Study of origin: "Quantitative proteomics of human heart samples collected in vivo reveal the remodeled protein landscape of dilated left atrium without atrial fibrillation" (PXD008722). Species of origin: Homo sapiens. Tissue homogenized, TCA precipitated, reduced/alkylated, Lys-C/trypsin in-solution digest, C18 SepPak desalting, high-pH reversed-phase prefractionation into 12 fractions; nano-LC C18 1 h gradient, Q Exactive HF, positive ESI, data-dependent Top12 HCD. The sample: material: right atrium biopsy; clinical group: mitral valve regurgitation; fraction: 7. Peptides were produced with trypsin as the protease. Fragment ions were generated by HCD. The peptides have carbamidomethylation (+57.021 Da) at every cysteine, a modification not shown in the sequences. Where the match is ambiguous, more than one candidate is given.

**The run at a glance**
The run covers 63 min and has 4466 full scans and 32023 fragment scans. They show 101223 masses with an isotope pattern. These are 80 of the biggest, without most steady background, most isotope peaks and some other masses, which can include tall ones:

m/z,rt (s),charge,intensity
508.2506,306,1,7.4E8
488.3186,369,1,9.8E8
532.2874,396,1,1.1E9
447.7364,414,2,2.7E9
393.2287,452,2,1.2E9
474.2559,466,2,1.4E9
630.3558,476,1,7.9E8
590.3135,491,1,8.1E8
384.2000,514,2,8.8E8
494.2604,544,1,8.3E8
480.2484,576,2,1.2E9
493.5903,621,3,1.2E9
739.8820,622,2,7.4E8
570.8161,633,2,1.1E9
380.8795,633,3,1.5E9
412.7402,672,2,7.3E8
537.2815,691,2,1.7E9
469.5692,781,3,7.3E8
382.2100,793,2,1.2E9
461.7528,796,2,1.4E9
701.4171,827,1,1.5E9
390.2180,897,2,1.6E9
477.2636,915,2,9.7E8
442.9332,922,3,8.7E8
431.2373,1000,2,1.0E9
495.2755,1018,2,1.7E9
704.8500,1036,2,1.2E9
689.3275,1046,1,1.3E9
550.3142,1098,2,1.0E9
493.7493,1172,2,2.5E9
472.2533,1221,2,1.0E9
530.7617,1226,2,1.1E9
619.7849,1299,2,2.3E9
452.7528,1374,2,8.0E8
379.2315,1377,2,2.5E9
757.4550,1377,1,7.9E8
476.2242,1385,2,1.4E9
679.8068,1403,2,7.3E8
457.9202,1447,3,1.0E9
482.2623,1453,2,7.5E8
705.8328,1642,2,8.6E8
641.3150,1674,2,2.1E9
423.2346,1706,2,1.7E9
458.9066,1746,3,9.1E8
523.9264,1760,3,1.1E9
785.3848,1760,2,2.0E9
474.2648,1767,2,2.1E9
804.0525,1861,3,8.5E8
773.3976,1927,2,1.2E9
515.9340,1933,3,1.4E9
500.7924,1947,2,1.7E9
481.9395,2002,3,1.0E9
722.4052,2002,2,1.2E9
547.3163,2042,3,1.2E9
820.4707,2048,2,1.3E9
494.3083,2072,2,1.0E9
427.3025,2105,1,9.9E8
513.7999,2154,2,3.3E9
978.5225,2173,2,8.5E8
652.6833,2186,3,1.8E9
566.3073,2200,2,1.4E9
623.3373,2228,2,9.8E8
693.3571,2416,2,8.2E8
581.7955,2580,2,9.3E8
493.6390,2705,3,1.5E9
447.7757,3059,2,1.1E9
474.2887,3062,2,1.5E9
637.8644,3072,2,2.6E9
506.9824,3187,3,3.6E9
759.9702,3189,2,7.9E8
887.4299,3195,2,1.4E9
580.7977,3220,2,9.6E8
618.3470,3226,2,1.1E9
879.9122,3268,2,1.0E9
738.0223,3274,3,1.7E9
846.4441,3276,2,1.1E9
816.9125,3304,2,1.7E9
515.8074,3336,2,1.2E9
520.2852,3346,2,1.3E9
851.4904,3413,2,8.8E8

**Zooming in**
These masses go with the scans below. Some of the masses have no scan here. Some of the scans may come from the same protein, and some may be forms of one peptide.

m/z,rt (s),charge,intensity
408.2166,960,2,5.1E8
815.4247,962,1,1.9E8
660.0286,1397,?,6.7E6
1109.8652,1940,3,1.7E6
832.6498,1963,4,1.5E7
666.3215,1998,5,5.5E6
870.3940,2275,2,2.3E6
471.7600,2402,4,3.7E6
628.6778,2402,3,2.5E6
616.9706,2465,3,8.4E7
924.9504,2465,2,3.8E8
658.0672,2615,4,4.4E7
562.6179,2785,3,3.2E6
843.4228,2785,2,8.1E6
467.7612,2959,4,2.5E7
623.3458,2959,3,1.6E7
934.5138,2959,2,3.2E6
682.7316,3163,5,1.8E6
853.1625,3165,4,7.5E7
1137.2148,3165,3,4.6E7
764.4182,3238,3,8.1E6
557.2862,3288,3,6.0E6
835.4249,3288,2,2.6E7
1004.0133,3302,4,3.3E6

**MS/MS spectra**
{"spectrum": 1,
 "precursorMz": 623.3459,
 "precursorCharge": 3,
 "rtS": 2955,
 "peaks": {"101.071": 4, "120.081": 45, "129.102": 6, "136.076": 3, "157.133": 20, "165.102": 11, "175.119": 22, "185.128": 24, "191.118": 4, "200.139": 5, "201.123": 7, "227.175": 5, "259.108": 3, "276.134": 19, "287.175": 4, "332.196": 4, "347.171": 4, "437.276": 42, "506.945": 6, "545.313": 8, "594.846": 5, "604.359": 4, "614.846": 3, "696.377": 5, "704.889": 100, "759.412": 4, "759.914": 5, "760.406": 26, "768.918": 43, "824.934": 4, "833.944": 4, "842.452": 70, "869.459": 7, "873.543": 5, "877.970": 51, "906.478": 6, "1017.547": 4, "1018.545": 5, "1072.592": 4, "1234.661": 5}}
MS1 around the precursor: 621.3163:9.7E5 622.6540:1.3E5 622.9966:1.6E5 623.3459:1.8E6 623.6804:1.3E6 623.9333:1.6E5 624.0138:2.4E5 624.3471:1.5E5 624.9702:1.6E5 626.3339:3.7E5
Top hit: IAFQYGVTDLRGMLKR (0.99)
Peak assignments: 704.89 y12²⁺ | 842.45 y14²⁺ | 877.97 y15²⁺ | 120.08 imm F | 768.92 y13²⁺ | 437.28 y7²⁺ | 760.41 y13-NH3²⁺ | 185.13 b2 | 175.12 y1 | 157.13 a2 | 276.13 FQ internal | 545.31 y9²⁺ | 201.12 VT internal | 869.46 y15-NH3²⁺ | 759.91 y13-H2O²⁺ | 873.54 y7 | 200.14 y3-NH3²⁺ | 696.38 y12-NH3²⁺ | 594.85 y10²⁺ | 347.17 AFQ internal | 332.20 b3 | 101.07 imm Q | 1072.59 y9-NH3 | 833.94 y14-NH3²⁺ | 604.36 y5 | 614.85 y11-NH3²⁺ | 136.08 imm Y

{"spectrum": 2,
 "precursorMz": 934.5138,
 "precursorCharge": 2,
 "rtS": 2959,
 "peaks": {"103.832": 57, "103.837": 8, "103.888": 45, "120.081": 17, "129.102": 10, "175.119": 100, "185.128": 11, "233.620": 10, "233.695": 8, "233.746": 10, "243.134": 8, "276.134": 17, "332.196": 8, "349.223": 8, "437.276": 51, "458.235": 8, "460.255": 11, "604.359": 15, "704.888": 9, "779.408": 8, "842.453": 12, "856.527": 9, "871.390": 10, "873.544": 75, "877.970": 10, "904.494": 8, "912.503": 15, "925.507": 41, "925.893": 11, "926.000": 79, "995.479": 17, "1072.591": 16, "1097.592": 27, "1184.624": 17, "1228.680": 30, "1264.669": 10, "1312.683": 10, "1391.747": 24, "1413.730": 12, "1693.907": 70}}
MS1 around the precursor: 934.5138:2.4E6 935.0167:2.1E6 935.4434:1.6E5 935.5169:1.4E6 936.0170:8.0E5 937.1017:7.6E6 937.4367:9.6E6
The same neutral mass as scan 1, in a different charge state and at about the same time. Shared peaks include scan 1's b2, b3, y1, y5, y7, y12²⁺, y14²⁺ and y15²⁺.
Top hit: IAFQYGVTDLRGMLKR (0.99)
Peak assignments: 175.12 y1 | 926.00 p-NH3²⁺ | 873.54 y7 | 1693.91 b15 | 925.51 p-H2O²⁺ | 1228.68 y11-NH3 | 1391.75 y12-NH3 | 995.48 b9 | 120.08 imm F | 276.13 FQ internal | 1072.59 y9-NH3 | 604.36 y5 | 842.45 y14²⁺ | 460.26 b4 | 185.13 b2 | 877.97 y15²⁺ | 1264.67 b11 | 704.89 y12²⁺ | 332.20 b3 | 779.41 b7

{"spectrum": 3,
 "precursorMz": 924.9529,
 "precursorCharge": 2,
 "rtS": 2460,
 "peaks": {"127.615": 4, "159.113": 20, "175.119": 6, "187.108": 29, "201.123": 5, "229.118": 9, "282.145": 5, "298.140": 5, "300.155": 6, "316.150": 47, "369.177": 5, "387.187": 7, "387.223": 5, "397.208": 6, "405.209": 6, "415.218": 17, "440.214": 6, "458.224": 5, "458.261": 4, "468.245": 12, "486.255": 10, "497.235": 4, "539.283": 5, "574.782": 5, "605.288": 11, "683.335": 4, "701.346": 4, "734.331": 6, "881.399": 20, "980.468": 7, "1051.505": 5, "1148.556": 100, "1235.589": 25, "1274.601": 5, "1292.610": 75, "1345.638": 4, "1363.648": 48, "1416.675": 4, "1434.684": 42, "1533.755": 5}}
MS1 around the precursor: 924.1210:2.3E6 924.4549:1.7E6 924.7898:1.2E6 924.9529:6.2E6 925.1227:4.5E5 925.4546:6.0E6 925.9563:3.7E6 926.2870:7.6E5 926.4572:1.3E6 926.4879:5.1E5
Top hit: SVEVAAGSPAVFEAETER (0.99)
Peak assignments: 1148.56 y10 | 1292.61 y12 | 1363.65 y13 | 316.15 b3 | 1434.68 y14 | 187.11 b2 | 1235.59 y11 | 159.11 a2 | 881.40 y7 | 415.22 b4 | 468.25 b5-H2O | 605.29 y5 | 486.26 b5 | 229.12 VE internal | 980.47 y8 | 405.21 y3 | 397.21 b4-H2O | 734.33 y6 | 300.16 EVA internal | 175.12 y1 | 539.28 b6-H2O | 1533.76 y15 | 201.12 VE-CO internal | 282.15 EVA-H2O internal | 1051.51 y9 | 574.78 y10²⁺ | 1274.60 y12-H2O | 298.14 b3-H2O | 387.22 a4 | 683.34 b8-H2O | 1345.64 y13-H2O | 701.35 b8 | 1416.68 y14-H2O | 458.26 a5

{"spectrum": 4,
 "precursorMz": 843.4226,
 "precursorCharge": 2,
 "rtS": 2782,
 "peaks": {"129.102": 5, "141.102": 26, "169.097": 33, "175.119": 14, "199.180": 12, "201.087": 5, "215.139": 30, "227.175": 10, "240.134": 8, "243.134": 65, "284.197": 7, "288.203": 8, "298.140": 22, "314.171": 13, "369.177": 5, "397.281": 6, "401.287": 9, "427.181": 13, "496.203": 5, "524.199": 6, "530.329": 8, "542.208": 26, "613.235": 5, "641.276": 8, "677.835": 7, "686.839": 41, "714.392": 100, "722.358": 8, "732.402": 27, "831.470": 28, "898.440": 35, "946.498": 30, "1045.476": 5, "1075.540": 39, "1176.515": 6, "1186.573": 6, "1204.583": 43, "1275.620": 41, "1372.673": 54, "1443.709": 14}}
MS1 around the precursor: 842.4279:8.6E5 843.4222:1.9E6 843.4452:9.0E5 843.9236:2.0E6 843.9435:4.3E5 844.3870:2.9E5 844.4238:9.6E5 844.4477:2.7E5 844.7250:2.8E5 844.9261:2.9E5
Top hit: LEAPAEEDVW(ox)EILR (0.90)
Peak assignments: 714.39 y5-H2O | 243.13 b2 | 1372.67 y11 | 1204.58 y9 | 686.84 y11²⁺ | 1275.62 y10 | 1075.54 y8 | 169.10 AP internal | 215.14 a2 | 946.50 y7 | 831.47 y6 | 732.40 y5 | 141.10 AP-CO internal | 542.21 PAEED internal | 298.14 EAP internal | 1443.71 y12 | 175.12 y1 | 427.18 PAEE internal | 314.17 b3 | 199.18 IL-CO internal | 227.18 IL internal | 401.29 y3 | 641.28 PAEEDV internal | 240.13 APA internal | 722.36 y12²⁺ | 288.20 y2 | 530.33 y4 | 677.84 y11-H2O²⁺ | 1186.57 y9-H2O | 369.18 EAPA internal | 201.09 EA internal

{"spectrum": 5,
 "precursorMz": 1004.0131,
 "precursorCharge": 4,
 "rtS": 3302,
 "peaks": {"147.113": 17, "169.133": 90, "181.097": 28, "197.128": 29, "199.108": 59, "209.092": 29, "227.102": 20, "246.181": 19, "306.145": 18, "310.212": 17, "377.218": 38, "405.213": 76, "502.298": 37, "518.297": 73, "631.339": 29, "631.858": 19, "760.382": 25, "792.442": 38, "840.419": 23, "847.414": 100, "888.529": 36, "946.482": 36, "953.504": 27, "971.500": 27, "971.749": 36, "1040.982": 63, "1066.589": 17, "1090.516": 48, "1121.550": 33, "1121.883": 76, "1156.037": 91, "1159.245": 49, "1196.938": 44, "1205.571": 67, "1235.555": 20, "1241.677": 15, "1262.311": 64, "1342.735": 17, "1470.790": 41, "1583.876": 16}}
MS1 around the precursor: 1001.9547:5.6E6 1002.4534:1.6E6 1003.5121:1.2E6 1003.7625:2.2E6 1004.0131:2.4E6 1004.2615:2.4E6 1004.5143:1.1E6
Top hit: EPPVLITRPLEDQLVMVGQRVEFECEVSEEGAQVK at M+2 (0.90)
Peak assignments: 847.41 y8 | 1156.04 y20²⁺ | 169.13 PV-CO internal | 405.21 b4-H2O | 1121.88 y29³⁺ iso1 | 518.30 b5-H2O | 1205.57 y21²⁺ | 1262.31 y33³⁺ | 1040.98 y18²⁺ | 199.11 a2 | 1159.25 y30³⁺ | 1090.52 y19²⁺ | 1196.94 y31³⁺ | 1470.79 b13-H2O | 792.44 b14-H2O²⁺ | 502.30 y5 | 888.53 b8-H2O | 946.48 y9 | 1121.55 y29³⁺ | 209.09 b2-H2O | 197.13 PV internal | 631.34 y6 | 760.38 y7 | 227.10 b2 | 1235.56 y11 | 246.18 y2 | 306.15 b3-H2O | 147.11 y1 | 310.21 PVL internal | 1342.74 b12-H2O | 1583.88 b14-H2O | 1241.68 b22-H2O²⁺

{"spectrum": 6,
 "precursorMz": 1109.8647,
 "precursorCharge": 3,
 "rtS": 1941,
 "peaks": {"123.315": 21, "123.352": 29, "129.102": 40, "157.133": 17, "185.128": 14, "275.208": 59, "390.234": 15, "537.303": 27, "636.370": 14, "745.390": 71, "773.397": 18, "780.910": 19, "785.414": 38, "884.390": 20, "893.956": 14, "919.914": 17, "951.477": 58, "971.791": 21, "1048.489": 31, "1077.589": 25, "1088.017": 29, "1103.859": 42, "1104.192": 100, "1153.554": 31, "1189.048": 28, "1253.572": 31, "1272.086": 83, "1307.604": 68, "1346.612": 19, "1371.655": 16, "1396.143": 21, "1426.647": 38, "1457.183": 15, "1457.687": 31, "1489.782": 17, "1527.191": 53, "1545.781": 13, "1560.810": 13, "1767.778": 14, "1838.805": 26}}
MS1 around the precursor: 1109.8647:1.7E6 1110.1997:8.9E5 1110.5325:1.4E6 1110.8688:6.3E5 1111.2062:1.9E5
Top hit: AITQ(deam)GNKAPARPAPDAPEDTGDSDEWVFDKK (0.50); alternatively AITQGN(deam)KAPARPAPDAPEDTGDSDEWVFDKK (0.45)
Localization is not certain.
Peak assignments for the first candidate: 1104.19 p-NH3³⁺ | 1272.09 y23²⁺ | 745.39 b15²⁺ | 1307.60 y24²⁺ | 275.21 y2 | 1527.19 b29²⁺ | 1103.86 p-H2O³⁺ | 129.10 y1-H2O | 1426.65 y12 | 785.41 b8 | 1048.49 y29³⁺ | 1153.55 y9 | 1457.69 y27²⁺ iso1 | 1253.57 b25²⁺ | 1088.02 b22²⁺ | 1189.05 b24²⁺ | 537.30 y4 | 1838.81 y16 | 1396.14 b27²⁺ | 884.39 y15²⁺ | 1346.61 b26²⁺ | 780.91 b16²⁺ | 919.91 y16²⁺ | 157.13 a2 | 1489.78 b15 | 1371.66 y25²⁺ | 390.23 y3 | 1457.18 y27²⁺ | 185.13 b2 | 636.37 y5 | 893.96 b18²⁺ | 1767.78 y15 | 1560.81 b16

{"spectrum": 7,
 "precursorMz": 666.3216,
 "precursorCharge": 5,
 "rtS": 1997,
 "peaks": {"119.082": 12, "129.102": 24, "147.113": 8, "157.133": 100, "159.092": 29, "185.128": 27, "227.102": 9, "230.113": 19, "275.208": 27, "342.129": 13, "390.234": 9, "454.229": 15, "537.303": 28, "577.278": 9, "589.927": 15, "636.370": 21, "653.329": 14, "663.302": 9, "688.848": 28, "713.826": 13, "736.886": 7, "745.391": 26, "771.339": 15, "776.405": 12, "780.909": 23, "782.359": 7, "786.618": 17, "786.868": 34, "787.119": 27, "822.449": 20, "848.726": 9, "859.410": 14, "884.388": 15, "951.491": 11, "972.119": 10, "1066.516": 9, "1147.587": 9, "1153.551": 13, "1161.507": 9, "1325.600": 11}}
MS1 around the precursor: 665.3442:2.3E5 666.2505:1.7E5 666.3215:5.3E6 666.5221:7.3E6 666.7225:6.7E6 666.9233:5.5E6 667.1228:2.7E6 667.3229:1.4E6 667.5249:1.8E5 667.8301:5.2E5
Top hit: AITQGN(deam)KAPARPAPDAPEDTGDSDEWVFDKK (0.50); alternatively AITQ(deam)GNKAPARPAPDAPEDTGDSDEWVFDKK (0.30); alternatively AITQGNKAPAR(cit)PAPDAPEDTGDSDEWVFDKK (0.05)
Localization is not certain.
Peak assignments for the first candidate: 157.13 a2 | 159.09 imm W | 537.30 y4 | 185.13 b2 | 275.21 y2 | 745.39 b15²⁺ | 129.10 y1-H2O | 780.91 b16²⁺ | 636.37 y5 | 822.45 y6 | 230.11 TQ internal | 589.93 y15³⁺ | 884.39 y15²⁺ | 454.23 b5-NH3 | 771.34 y13²⁺ | 342.13 PED internal | 1153.55 y9 | 713.83 y12²⁺ | 951.49 y7 | 1325.60 y11 | 972.12 y27³⁺ | 663.30 y11²⁺ | 227.10 PE internal | 1066.52 y8 | 577.28 y9²⁺ | 390.23 y3 | 147.11 y1

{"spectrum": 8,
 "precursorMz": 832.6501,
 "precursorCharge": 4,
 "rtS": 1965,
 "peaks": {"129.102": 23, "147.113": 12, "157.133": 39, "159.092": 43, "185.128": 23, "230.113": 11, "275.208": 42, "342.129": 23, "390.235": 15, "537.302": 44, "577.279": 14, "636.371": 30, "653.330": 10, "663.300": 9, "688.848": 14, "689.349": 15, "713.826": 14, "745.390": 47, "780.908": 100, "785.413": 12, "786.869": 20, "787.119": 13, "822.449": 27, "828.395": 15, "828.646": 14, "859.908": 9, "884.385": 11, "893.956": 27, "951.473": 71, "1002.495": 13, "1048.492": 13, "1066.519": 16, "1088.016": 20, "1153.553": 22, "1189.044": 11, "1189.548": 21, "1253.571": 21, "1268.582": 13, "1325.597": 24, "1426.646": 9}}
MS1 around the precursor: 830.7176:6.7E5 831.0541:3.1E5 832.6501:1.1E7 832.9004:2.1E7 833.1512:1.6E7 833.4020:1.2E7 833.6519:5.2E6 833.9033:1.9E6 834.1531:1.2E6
Top hit: AITQGN(deam)KAPARPAPDAPEDTGDSDEWVFDKK (0.60); alternatively AITQ(deam)GNKAPARPAPDAPEDTGDSDEWVFDKK (0.35)
Localization is not certain.
Peak assignments for the first candidate: 780.91 b16²⁺ | 951.47 b19²⁺ | 745.39 b15²⁺ | 537.30 y4 | 159.09 imm W | 275.21 y2 | 157.13 a2 | 636.37 y5 | 822.45 y6 | 893.96 b18²⁺ | 1325.60 y11 | 185.13 b2 | 342.13 PED internal | 129.10 y1-H2O | 1153.55 y9 | 1253.57 b25²⁺ | 1189.55 b24²⁺ iso1 | 1088.02 b22²⁺ | 1066.52 y8 | 390.24 y3 | 828.40 p-NH3⁴⁺ | 828.65 p-NH3⁴⁺ iso1 | 713.83 y12²⁺ | 577.28 y9²⁺ | 1048.49 y29³⁺ | 1268.58 y10 | 147.11 y1 | 785.41 b8 | 230.11 TQ internal | 884.39 y15²⁺ | 1189.04 b24²⁺ | 663.30 y11²⁺ | 1426.65 y12

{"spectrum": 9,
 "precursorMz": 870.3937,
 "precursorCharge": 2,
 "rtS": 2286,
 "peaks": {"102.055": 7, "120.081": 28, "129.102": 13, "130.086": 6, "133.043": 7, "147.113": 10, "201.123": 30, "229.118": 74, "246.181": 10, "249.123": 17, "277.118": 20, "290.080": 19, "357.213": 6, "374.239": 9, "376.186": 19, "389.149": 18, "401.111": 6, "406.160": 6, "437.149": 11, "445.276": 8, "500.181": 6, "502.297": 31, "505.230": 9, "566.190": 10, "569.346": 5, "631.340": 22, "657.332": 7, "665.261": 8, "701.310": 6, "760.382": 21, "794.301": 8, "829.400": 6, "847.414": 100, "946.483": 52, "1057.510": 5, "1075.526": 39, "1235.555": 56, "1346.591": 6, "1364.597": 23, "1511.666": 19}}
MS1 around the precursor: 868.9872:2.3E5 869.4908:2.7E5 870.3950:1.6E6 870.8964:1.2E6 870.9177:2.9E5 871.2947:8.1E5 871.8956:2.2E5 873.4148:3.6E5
Top hit: VEFECEVSEEGAQVK (0.99)
Peak assignments: 847.41 y8 | 229.12 b2 | 1235.56 y11 | 946.48 y9 | 1075.53 y10 | 502.30 y5 | 201.12 a2 | 120.08 imm F | 1364.60 y12 | 631.34 y6 | 760.38 y7 | 277.12 EF internal | 376.19 b3 | 290.08 EC internal | 1511.67 y13 | 389.15 CEV internal | 249.12 EF-CO internal | 129.10 y1-H2O | 437.15 FEC internal | 566.19 EFEC internal | 147.11 y1 | 246.18 y2 | 505.23 b4 | 374.24 y3 | 794.30 b6 | 445.28 y4 | 665.26 b5 | 133.04 imm C(cam) | 102.06 imm E | 1346.59 y12-H2O | 829.40 y8-H2O | 357.21 y3-NH3 | 130.09 y1-NH3 | 406.16 EFE internal | 1057.51 y10-H2O

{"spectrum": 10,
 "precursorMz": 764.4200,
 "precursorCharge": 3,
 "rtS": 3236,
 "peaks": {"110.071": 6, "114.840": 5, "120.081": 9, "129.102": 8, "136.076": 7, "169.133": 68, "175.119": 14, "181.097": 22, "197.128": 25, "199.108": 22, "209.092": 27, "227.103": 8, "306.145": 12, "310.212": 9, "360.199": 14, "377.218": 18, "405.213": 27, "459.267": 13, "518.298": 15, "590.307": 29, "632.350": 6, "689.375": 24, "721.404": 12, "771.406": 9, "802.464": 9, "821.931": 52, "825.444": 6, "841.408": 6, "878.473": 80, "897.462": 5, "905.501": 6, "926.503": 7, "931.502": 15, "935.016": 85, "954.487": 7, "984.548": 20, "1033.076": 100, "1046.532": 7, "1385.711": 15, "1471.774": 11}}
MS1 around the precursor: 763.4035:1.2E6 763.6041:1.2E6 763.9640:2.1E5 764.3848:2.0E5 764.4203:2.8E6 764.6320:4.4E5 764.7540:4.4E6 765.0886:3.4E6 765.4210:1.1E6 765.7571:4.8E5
Top hit: EPPVLITRPLEDQ(deam)LVMVGQR (0.99)
Peak assignments: 1033.08 y18²⁺ | 935.02 y16²⁺ | 878.47 y15²⁺ | 169.13 PV-CO internal | 821.93 y14²⁺ | 590.31 y5 | 405.21 b4-H2O | 209.09 b2-H2O | 197.13 PV internal | 689.38 y6 | 199.11 a2 | 984.55 y17²⁺ | 518.30 b5-H2O | 931.50 y8 | 1385.71 y12 | 175.12 y1 | 360.20 y3 | 459.27 y4 | 306.15 b3-H2O | 721.40 y19³⁺ | 1471.77 b13-H2O | 310.21 PVL internal | 771.41 y13²⁺ | 802.46 y7 | 227.10 b2 | 1046.53 y9 | 926.50 y16-NH3²⁺

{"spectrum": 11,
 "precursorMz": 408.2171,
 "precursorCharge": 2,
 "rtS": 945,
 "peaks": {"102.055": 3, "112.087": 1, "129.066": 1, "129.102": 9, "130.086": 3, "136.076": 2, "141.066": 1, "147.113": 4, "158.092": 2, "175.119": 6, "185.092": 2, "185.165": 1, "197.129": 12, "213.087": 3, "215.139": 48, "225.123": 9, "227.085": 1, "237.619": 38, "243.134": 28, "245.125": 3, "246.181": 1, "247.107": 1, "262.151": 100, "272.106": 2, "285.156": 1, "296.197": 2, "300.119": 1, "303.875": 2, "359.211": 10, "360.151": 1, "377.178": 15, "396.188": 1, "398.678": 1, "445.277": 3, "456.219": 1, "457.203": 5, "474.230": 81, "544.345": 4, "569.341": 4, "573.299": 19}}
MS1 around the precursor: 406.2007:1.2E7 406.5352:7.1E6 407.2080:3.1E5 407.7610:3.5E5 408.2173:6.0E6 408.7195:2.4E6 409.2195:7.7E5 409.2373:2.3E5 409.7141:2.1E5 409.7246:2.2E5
Top hit: ELVPDSR (0.99)
Peak assignments: 262.15 y2 | 474.23 y4 | 215.14 a2 | 237.62 y4²⁺ | 243.13 b2 | 573.30 y5 | 377.18 y3 | 197.13 VP internal | 225.12 b2-H2O | 175.12 y1 | 457.20 y4-NH3 | 102.06 a1 | 213.09 PD internal | 245.13 y2-NH3 | 158.09 y1-NH3 | 185.09 PD-CO internal | 112.09 imm R-NH3 | 360.15 y3-NH3 | 456.22 y4-H2O | 300.12 PDS internal

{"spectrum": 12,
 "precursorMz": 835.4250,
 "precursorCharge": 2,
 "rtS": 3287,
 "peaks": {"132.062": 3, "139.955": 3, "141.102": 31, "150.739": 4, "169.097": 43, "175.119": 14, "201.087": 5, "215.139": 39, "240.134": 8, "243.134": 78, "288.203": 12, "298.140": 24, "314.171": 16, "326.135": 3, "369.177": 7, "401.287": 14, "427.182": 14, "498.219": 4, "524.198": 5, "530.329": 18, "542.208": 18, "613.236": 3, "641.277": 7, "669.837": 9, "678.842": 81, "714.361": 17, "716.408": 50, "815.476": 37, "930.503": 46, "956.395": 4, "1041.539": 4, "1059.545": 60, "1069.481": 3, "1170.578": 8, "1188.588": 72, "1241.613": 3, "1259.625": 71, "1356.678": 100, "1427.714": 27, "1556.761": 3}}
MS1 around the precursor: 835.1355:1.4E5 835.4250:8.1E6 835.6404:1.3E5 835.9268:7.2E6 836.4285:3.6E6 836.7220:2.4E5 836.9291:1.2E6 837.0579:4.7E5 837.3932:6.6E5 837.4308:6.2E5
Compared with scan 4, the neutral mass is about 16.00 Da lighter. Recurring here: scan 4's b2, b3, y1, y2, y3 and y4. Moved by the same mass: scan 4's y5 to 716.41, y6 to 815.48, y7 to 930.50, y8 to 1059.55, y9 to 1188.59.
Top hit: LEAPAEEDVWEILR (0.99)
Peak assignments: 1356.68 y11 | 678.84 y11²⁺ | 243.13 b2 | 1188.59 y9 | 1259.63 y10 | 1059.55 y8 | 716.41 y5 | 930.50 y7 | 169.10 AP internal | 215.14 a2 | 815.48 y6 | 141.10 AP-CO internal | 1427.71 y12 | 298.14 EAP internal | 542.21 PAEED internal | 530.33 y4 | 714.36 y12²⁺ | 314.17 b3 | 175.12 y1 | 427.18 PAEE internal | 401.29 y3 | 288.20 y2 | 669.84 y11-H2O²⁺ | 1170.58 y9-H2O | 240.13 APA internal | 369.18 EAPA internal | 641.28 PAEEDV internal | 201.09 EA internal | 1041.54 y8-H2O | 1241.61 y10-H2O | 1556.76 y13

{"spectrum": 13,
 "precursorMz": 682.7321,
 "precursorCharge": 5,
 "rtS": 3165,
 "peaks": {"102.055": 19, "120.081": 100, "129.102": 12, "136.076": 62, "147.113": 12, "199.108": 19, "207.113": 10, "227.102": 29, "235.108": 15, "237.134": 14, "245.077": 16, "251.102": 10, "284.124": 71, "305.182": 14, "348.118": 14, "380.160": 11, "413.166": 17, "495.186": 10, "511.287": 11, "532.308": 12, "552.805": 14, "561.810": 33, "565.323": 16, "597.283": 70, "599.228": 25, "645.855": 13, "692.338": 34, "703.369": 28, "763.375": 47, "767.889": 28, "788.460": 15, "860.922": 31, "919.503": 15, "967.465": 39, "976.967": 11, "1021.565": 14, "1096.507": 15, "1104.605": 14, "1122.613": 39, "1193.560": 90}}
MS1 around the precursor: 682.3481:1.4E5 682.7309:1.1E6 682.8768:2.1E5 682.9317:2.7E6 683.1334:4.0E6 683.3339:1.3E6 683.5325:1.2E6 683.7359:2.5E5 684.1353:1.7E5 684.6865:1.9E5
Top hit: VHKLTIDDVTPADEADYSFVPEGFACNLSAK (0.99)
Peak assignments: 120.08 imm F | 1193.56 y11 | 284.12 PAD internal | 597.28 y11²⁺ | 136.08 imm Y | 763.38 y7 | 967.47 y9 | 1122.61 b10 | 692.34 y6 | 561.81 b10²⁺ | 860.92 b16²⁺ | 227.10 PE internal | 767.89 b14²⁺ | 703.37 b13²⁺ | 599.23 PADEAD internal | 102.06 imm E | 199.11 TP internal | 413.17 PADE internal | 245.08 DE internal | 1096.51 y10 | 235.11 SF internal | 1104.61 b10-H2O | 305.18 y3 | 237.13 b2 | 552.81 b10-H2O²⁺ | 1021.57 b9 | 645.86 b12²⁺ | 532.31 y5 | 147.11 y1 | 129.10 y1-H2O | 976.97 b18-H2O²⁺ | 511.29 b9²⁺ | 207.11 SF-CO internal | 251.10 YS internal

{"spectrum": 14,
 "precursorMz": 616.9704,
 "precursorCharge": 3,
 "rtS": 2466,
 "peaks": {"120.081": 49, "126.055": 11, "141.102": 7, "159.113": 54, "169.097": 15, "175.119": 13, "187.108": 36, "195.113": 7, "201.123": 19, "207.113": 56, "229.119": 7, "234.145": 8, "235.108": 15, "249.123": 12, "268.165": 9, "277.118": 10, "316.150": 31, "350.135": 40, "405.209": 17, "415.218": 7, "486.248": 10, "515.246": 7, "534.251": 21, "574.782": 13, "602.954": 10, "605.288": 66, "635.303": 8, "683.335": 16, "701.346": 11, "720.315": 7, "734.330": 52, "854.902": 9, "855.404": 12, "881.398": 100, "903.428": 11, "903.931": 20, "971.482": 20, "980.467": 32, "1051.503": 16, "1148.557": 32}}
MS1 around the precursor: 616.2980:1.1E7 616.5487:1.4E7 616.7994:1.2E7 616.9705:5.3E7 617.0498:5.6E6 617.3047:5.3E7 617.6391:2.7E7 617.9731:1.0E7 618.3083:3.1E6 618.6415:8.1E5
Same neutral mass as scan 3, in a different charge state and at about the same time. Recurring here: scan 3's y3, y5, y6, y7, y8, y9, y10 and y10²⁺.
Top hit: SVEVAAGSPAVFEAETER (0.99)
Peak assignments: 881.40 y7 | 605.29 y5 | 159.11 a2 | 734.33 y6 | 120.08 imm F | 187.11 b2 | 1148.56 y10 | 980.47 y8 | 316.15 b3 | 534.25 y4 | 201.12 VE-CO internal | 405.21 y3 | 683.34 b8-H2O | 1051.50 y9 | 169.10 b2-H2O | 574.78 y10²⁺ | 175.12 y1 | 249.12 FE-CO internal | 701.35 b8 | 277.12 FE internal | 268.17 PAV internal | 229.12 VE internal | 415.22 b4

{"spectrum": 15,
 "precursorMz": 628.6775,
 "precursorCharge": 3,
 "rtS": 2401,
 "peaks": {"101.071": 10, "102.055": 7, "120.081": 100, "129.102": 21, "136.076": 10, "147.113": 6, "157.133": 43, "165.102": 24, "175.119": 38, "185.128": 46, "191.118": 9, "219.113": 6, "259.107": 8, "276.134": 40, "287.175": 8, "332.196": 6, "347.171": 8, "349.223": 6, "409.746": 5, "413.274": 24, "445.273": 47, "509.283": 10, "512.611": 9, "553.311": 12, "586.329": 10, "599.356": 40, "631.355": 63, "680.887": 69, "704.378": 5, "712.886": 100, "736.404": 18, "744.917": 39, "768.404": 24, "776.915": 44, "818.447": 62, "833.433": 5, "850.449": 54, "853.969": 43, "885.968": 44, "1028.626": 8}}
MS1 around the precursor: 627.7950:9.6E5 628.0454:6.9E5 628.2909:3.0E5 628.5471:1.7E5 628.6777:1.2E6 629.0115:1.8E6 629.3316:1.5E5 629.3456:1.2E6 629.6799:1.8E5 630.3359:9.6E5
Against scan 1, this peptide measures about 15.99 Da heavier. The peaks in common include scan 1's b2, b3 and y1. Shifted by that mass, divided by the ion's charge: scan 1's y7²⁺ to 445.27, y9²⁺ to 553.31, y12²⁺ to 712.89, y13²⁺ to 776.92, y14²⁺ to 850.45.
Top hit: IAFQYGVTDLRGM(ox)LKR (0.99)
Peak assignments: 712.89 y12²⁺ | 120.08 imm F | 680.89 y12-CH4SO²⁺ | 631.36 y11²⁺ | 818.45 y14-CH4SO²⁺ | 850.45 y14²⁺ | 445.27 y7²⁺ | 185.13 b2 | 776.92 y13²⁺ | 885.97 y15²⁺ | 157.13 a2 | 853.97 y15-CH4SO²⁺ | 599.36 y11-CH4SO²⁺ | 276.13 FQ internal | 744.92 y13-CH4SO²⁺ | 175.12 y1 | 768.40 y13-NH3²⁺ | 413.27 y7-CH4SO²⁺ | 553.31 y9²⁺ | 136.08 imm Y | 101.07 imm Q | 191.12 AF-CO internal | 347.17 AFQ internal | 219.11 AF internal | 332.20 b3 | 704.38 y12-NH3²⁺

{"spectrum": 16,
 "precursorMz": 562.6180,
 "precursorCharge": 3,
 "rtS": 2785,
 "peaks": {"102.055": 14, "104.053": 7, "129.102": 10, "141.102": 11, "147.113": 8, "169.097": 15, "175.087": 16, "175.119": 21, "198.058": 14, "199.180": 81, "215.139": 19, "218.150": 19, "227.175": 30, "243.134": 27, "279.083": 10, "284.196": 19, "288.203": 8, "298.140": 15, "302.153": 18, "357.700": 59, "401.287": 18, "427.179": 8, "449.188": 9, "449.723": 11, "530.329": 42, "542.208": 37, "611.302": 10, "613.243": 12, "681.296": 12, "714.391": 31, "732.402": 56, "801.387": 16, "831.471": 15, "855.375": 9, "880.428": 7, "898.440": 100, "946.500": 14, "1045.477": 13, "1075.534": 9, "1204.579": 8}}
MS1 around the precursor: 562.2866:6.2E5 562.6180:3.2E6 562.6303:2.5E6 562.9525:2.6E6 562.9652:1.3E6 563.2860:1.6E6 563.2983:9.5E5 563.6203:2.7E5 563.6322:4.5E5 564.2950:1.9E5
The same neutral mass as scan 4, in a different charge state and at about the same time. Recurring here: scan 4's y2, y3, y4, y5, y6, y7, y8 and y9.
Top hit: LEAPAEEDVW(ox)EILR (0.90)
Peak assignments: 199.18 IL-CO internal | 357.70 y5-H2O²⁺ | 732.40 y5 | 530.33 y4 | 542.21 PAEED internal | 714.39 y5-H2O | 227.18 IL internal | 243.13 b2 | 175.12 y1 | 215.14 a2 | 401.29 y3 | 169.10 AP internal | 298.14 EAP internal | 831.47 y6 | 102.06 imm E | 946.50 y7 | 141.10 AP-CO internal | 611.30 b6 | 1075.53 y8 | 855.38 b8 | 288.20 y2 | 427.18 PAEE internal | 1204.58 y9

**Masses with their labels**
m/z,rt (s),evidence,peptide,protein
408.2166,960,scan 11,ELVPDSR,MYBPC3
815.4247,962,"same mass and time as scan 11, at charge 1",ELVPDSR,MYBPC3
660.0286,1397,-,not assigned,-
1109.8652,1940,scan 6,AITQ(deam)GNKAPARPAPDAPEDTGDSDEWVFDKK (site uncertain),MYBPC3
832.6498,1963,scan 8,AITQGN(deam)KAPARPAPDAPEDTGDSDEWVFDKK (site uncertain),MYBPC3
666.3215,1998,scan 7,AITQGN(deam)KAPARPAPDAPEDTGDSDEWVFDKK (site uncertain),MYBPC3
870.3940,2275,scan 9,VEFECEVSEEGAQVK,MYBPC3
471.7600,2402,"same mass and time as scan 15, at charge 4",IAFQYGVTDLRGM(ox)LKR,MYBPC3
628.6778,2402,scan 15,IAFQYGVTDLRGM(ox)LKR,MYBPC3
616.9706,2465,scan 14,SVEVAAGSPAVFEAETER,MYBPC3
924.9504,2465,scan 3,SVEVAAGSPAVFEAETER,MYBPC3
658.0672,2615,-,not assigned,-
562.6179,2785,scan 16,LEAPAEEDVW(ox)EILR,MYBPC3
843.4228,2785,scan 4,LEAPAEEDVW(ox)EILR,MYBPC3
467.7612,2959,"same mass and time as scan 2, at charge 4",IAFQYGVTDLRGMLKR,MYBPC3
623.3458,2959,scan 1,IAFQYGVTDLRGMLKR,MYBPC3
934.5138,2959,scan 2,IAFQYGVTDLRGMLKR,MYBPC3
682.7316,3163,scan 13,VHKLTIDDVTPADEADYSFVPEGFACNLSAK,MYBPC3
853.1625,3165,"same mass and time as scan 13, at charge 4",VHKLTIDDVTPADEADYSFVPEGFACNLSAK,MYBPC3
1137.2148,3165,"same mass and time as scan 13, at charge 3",VHKLTIDDVTPADEADYSFVPEGFACNLSAK,MYBPC3
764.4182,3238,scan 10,EPPVLITRPLEDQ(deam)LVMVGQR,MYBPC3
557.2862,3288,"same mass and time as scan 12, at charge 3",LEAPAEEDVWEILR,MYBPC3
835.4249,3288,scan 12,LEAPAEEDVWEILR,MYBPC3
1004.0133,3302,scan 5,EPPVLITRPLEDQLVMVGQRVEFECEVSEEGAQVK at M+2,MYBPC3

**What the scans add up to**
- Scans 1, 2, 3, 4, 5, 6, 7, 8, 9, 10, 11, 12, 13, 14, 15 and 16: 9 peptides of Myosin-binding protein C, cardiac-type (MYBPC3, Q14896). These scans cover residues 18-35, 313-326, 336-351, 451-485, 583-589, 598-628 and 686-716 of its 1274 residues.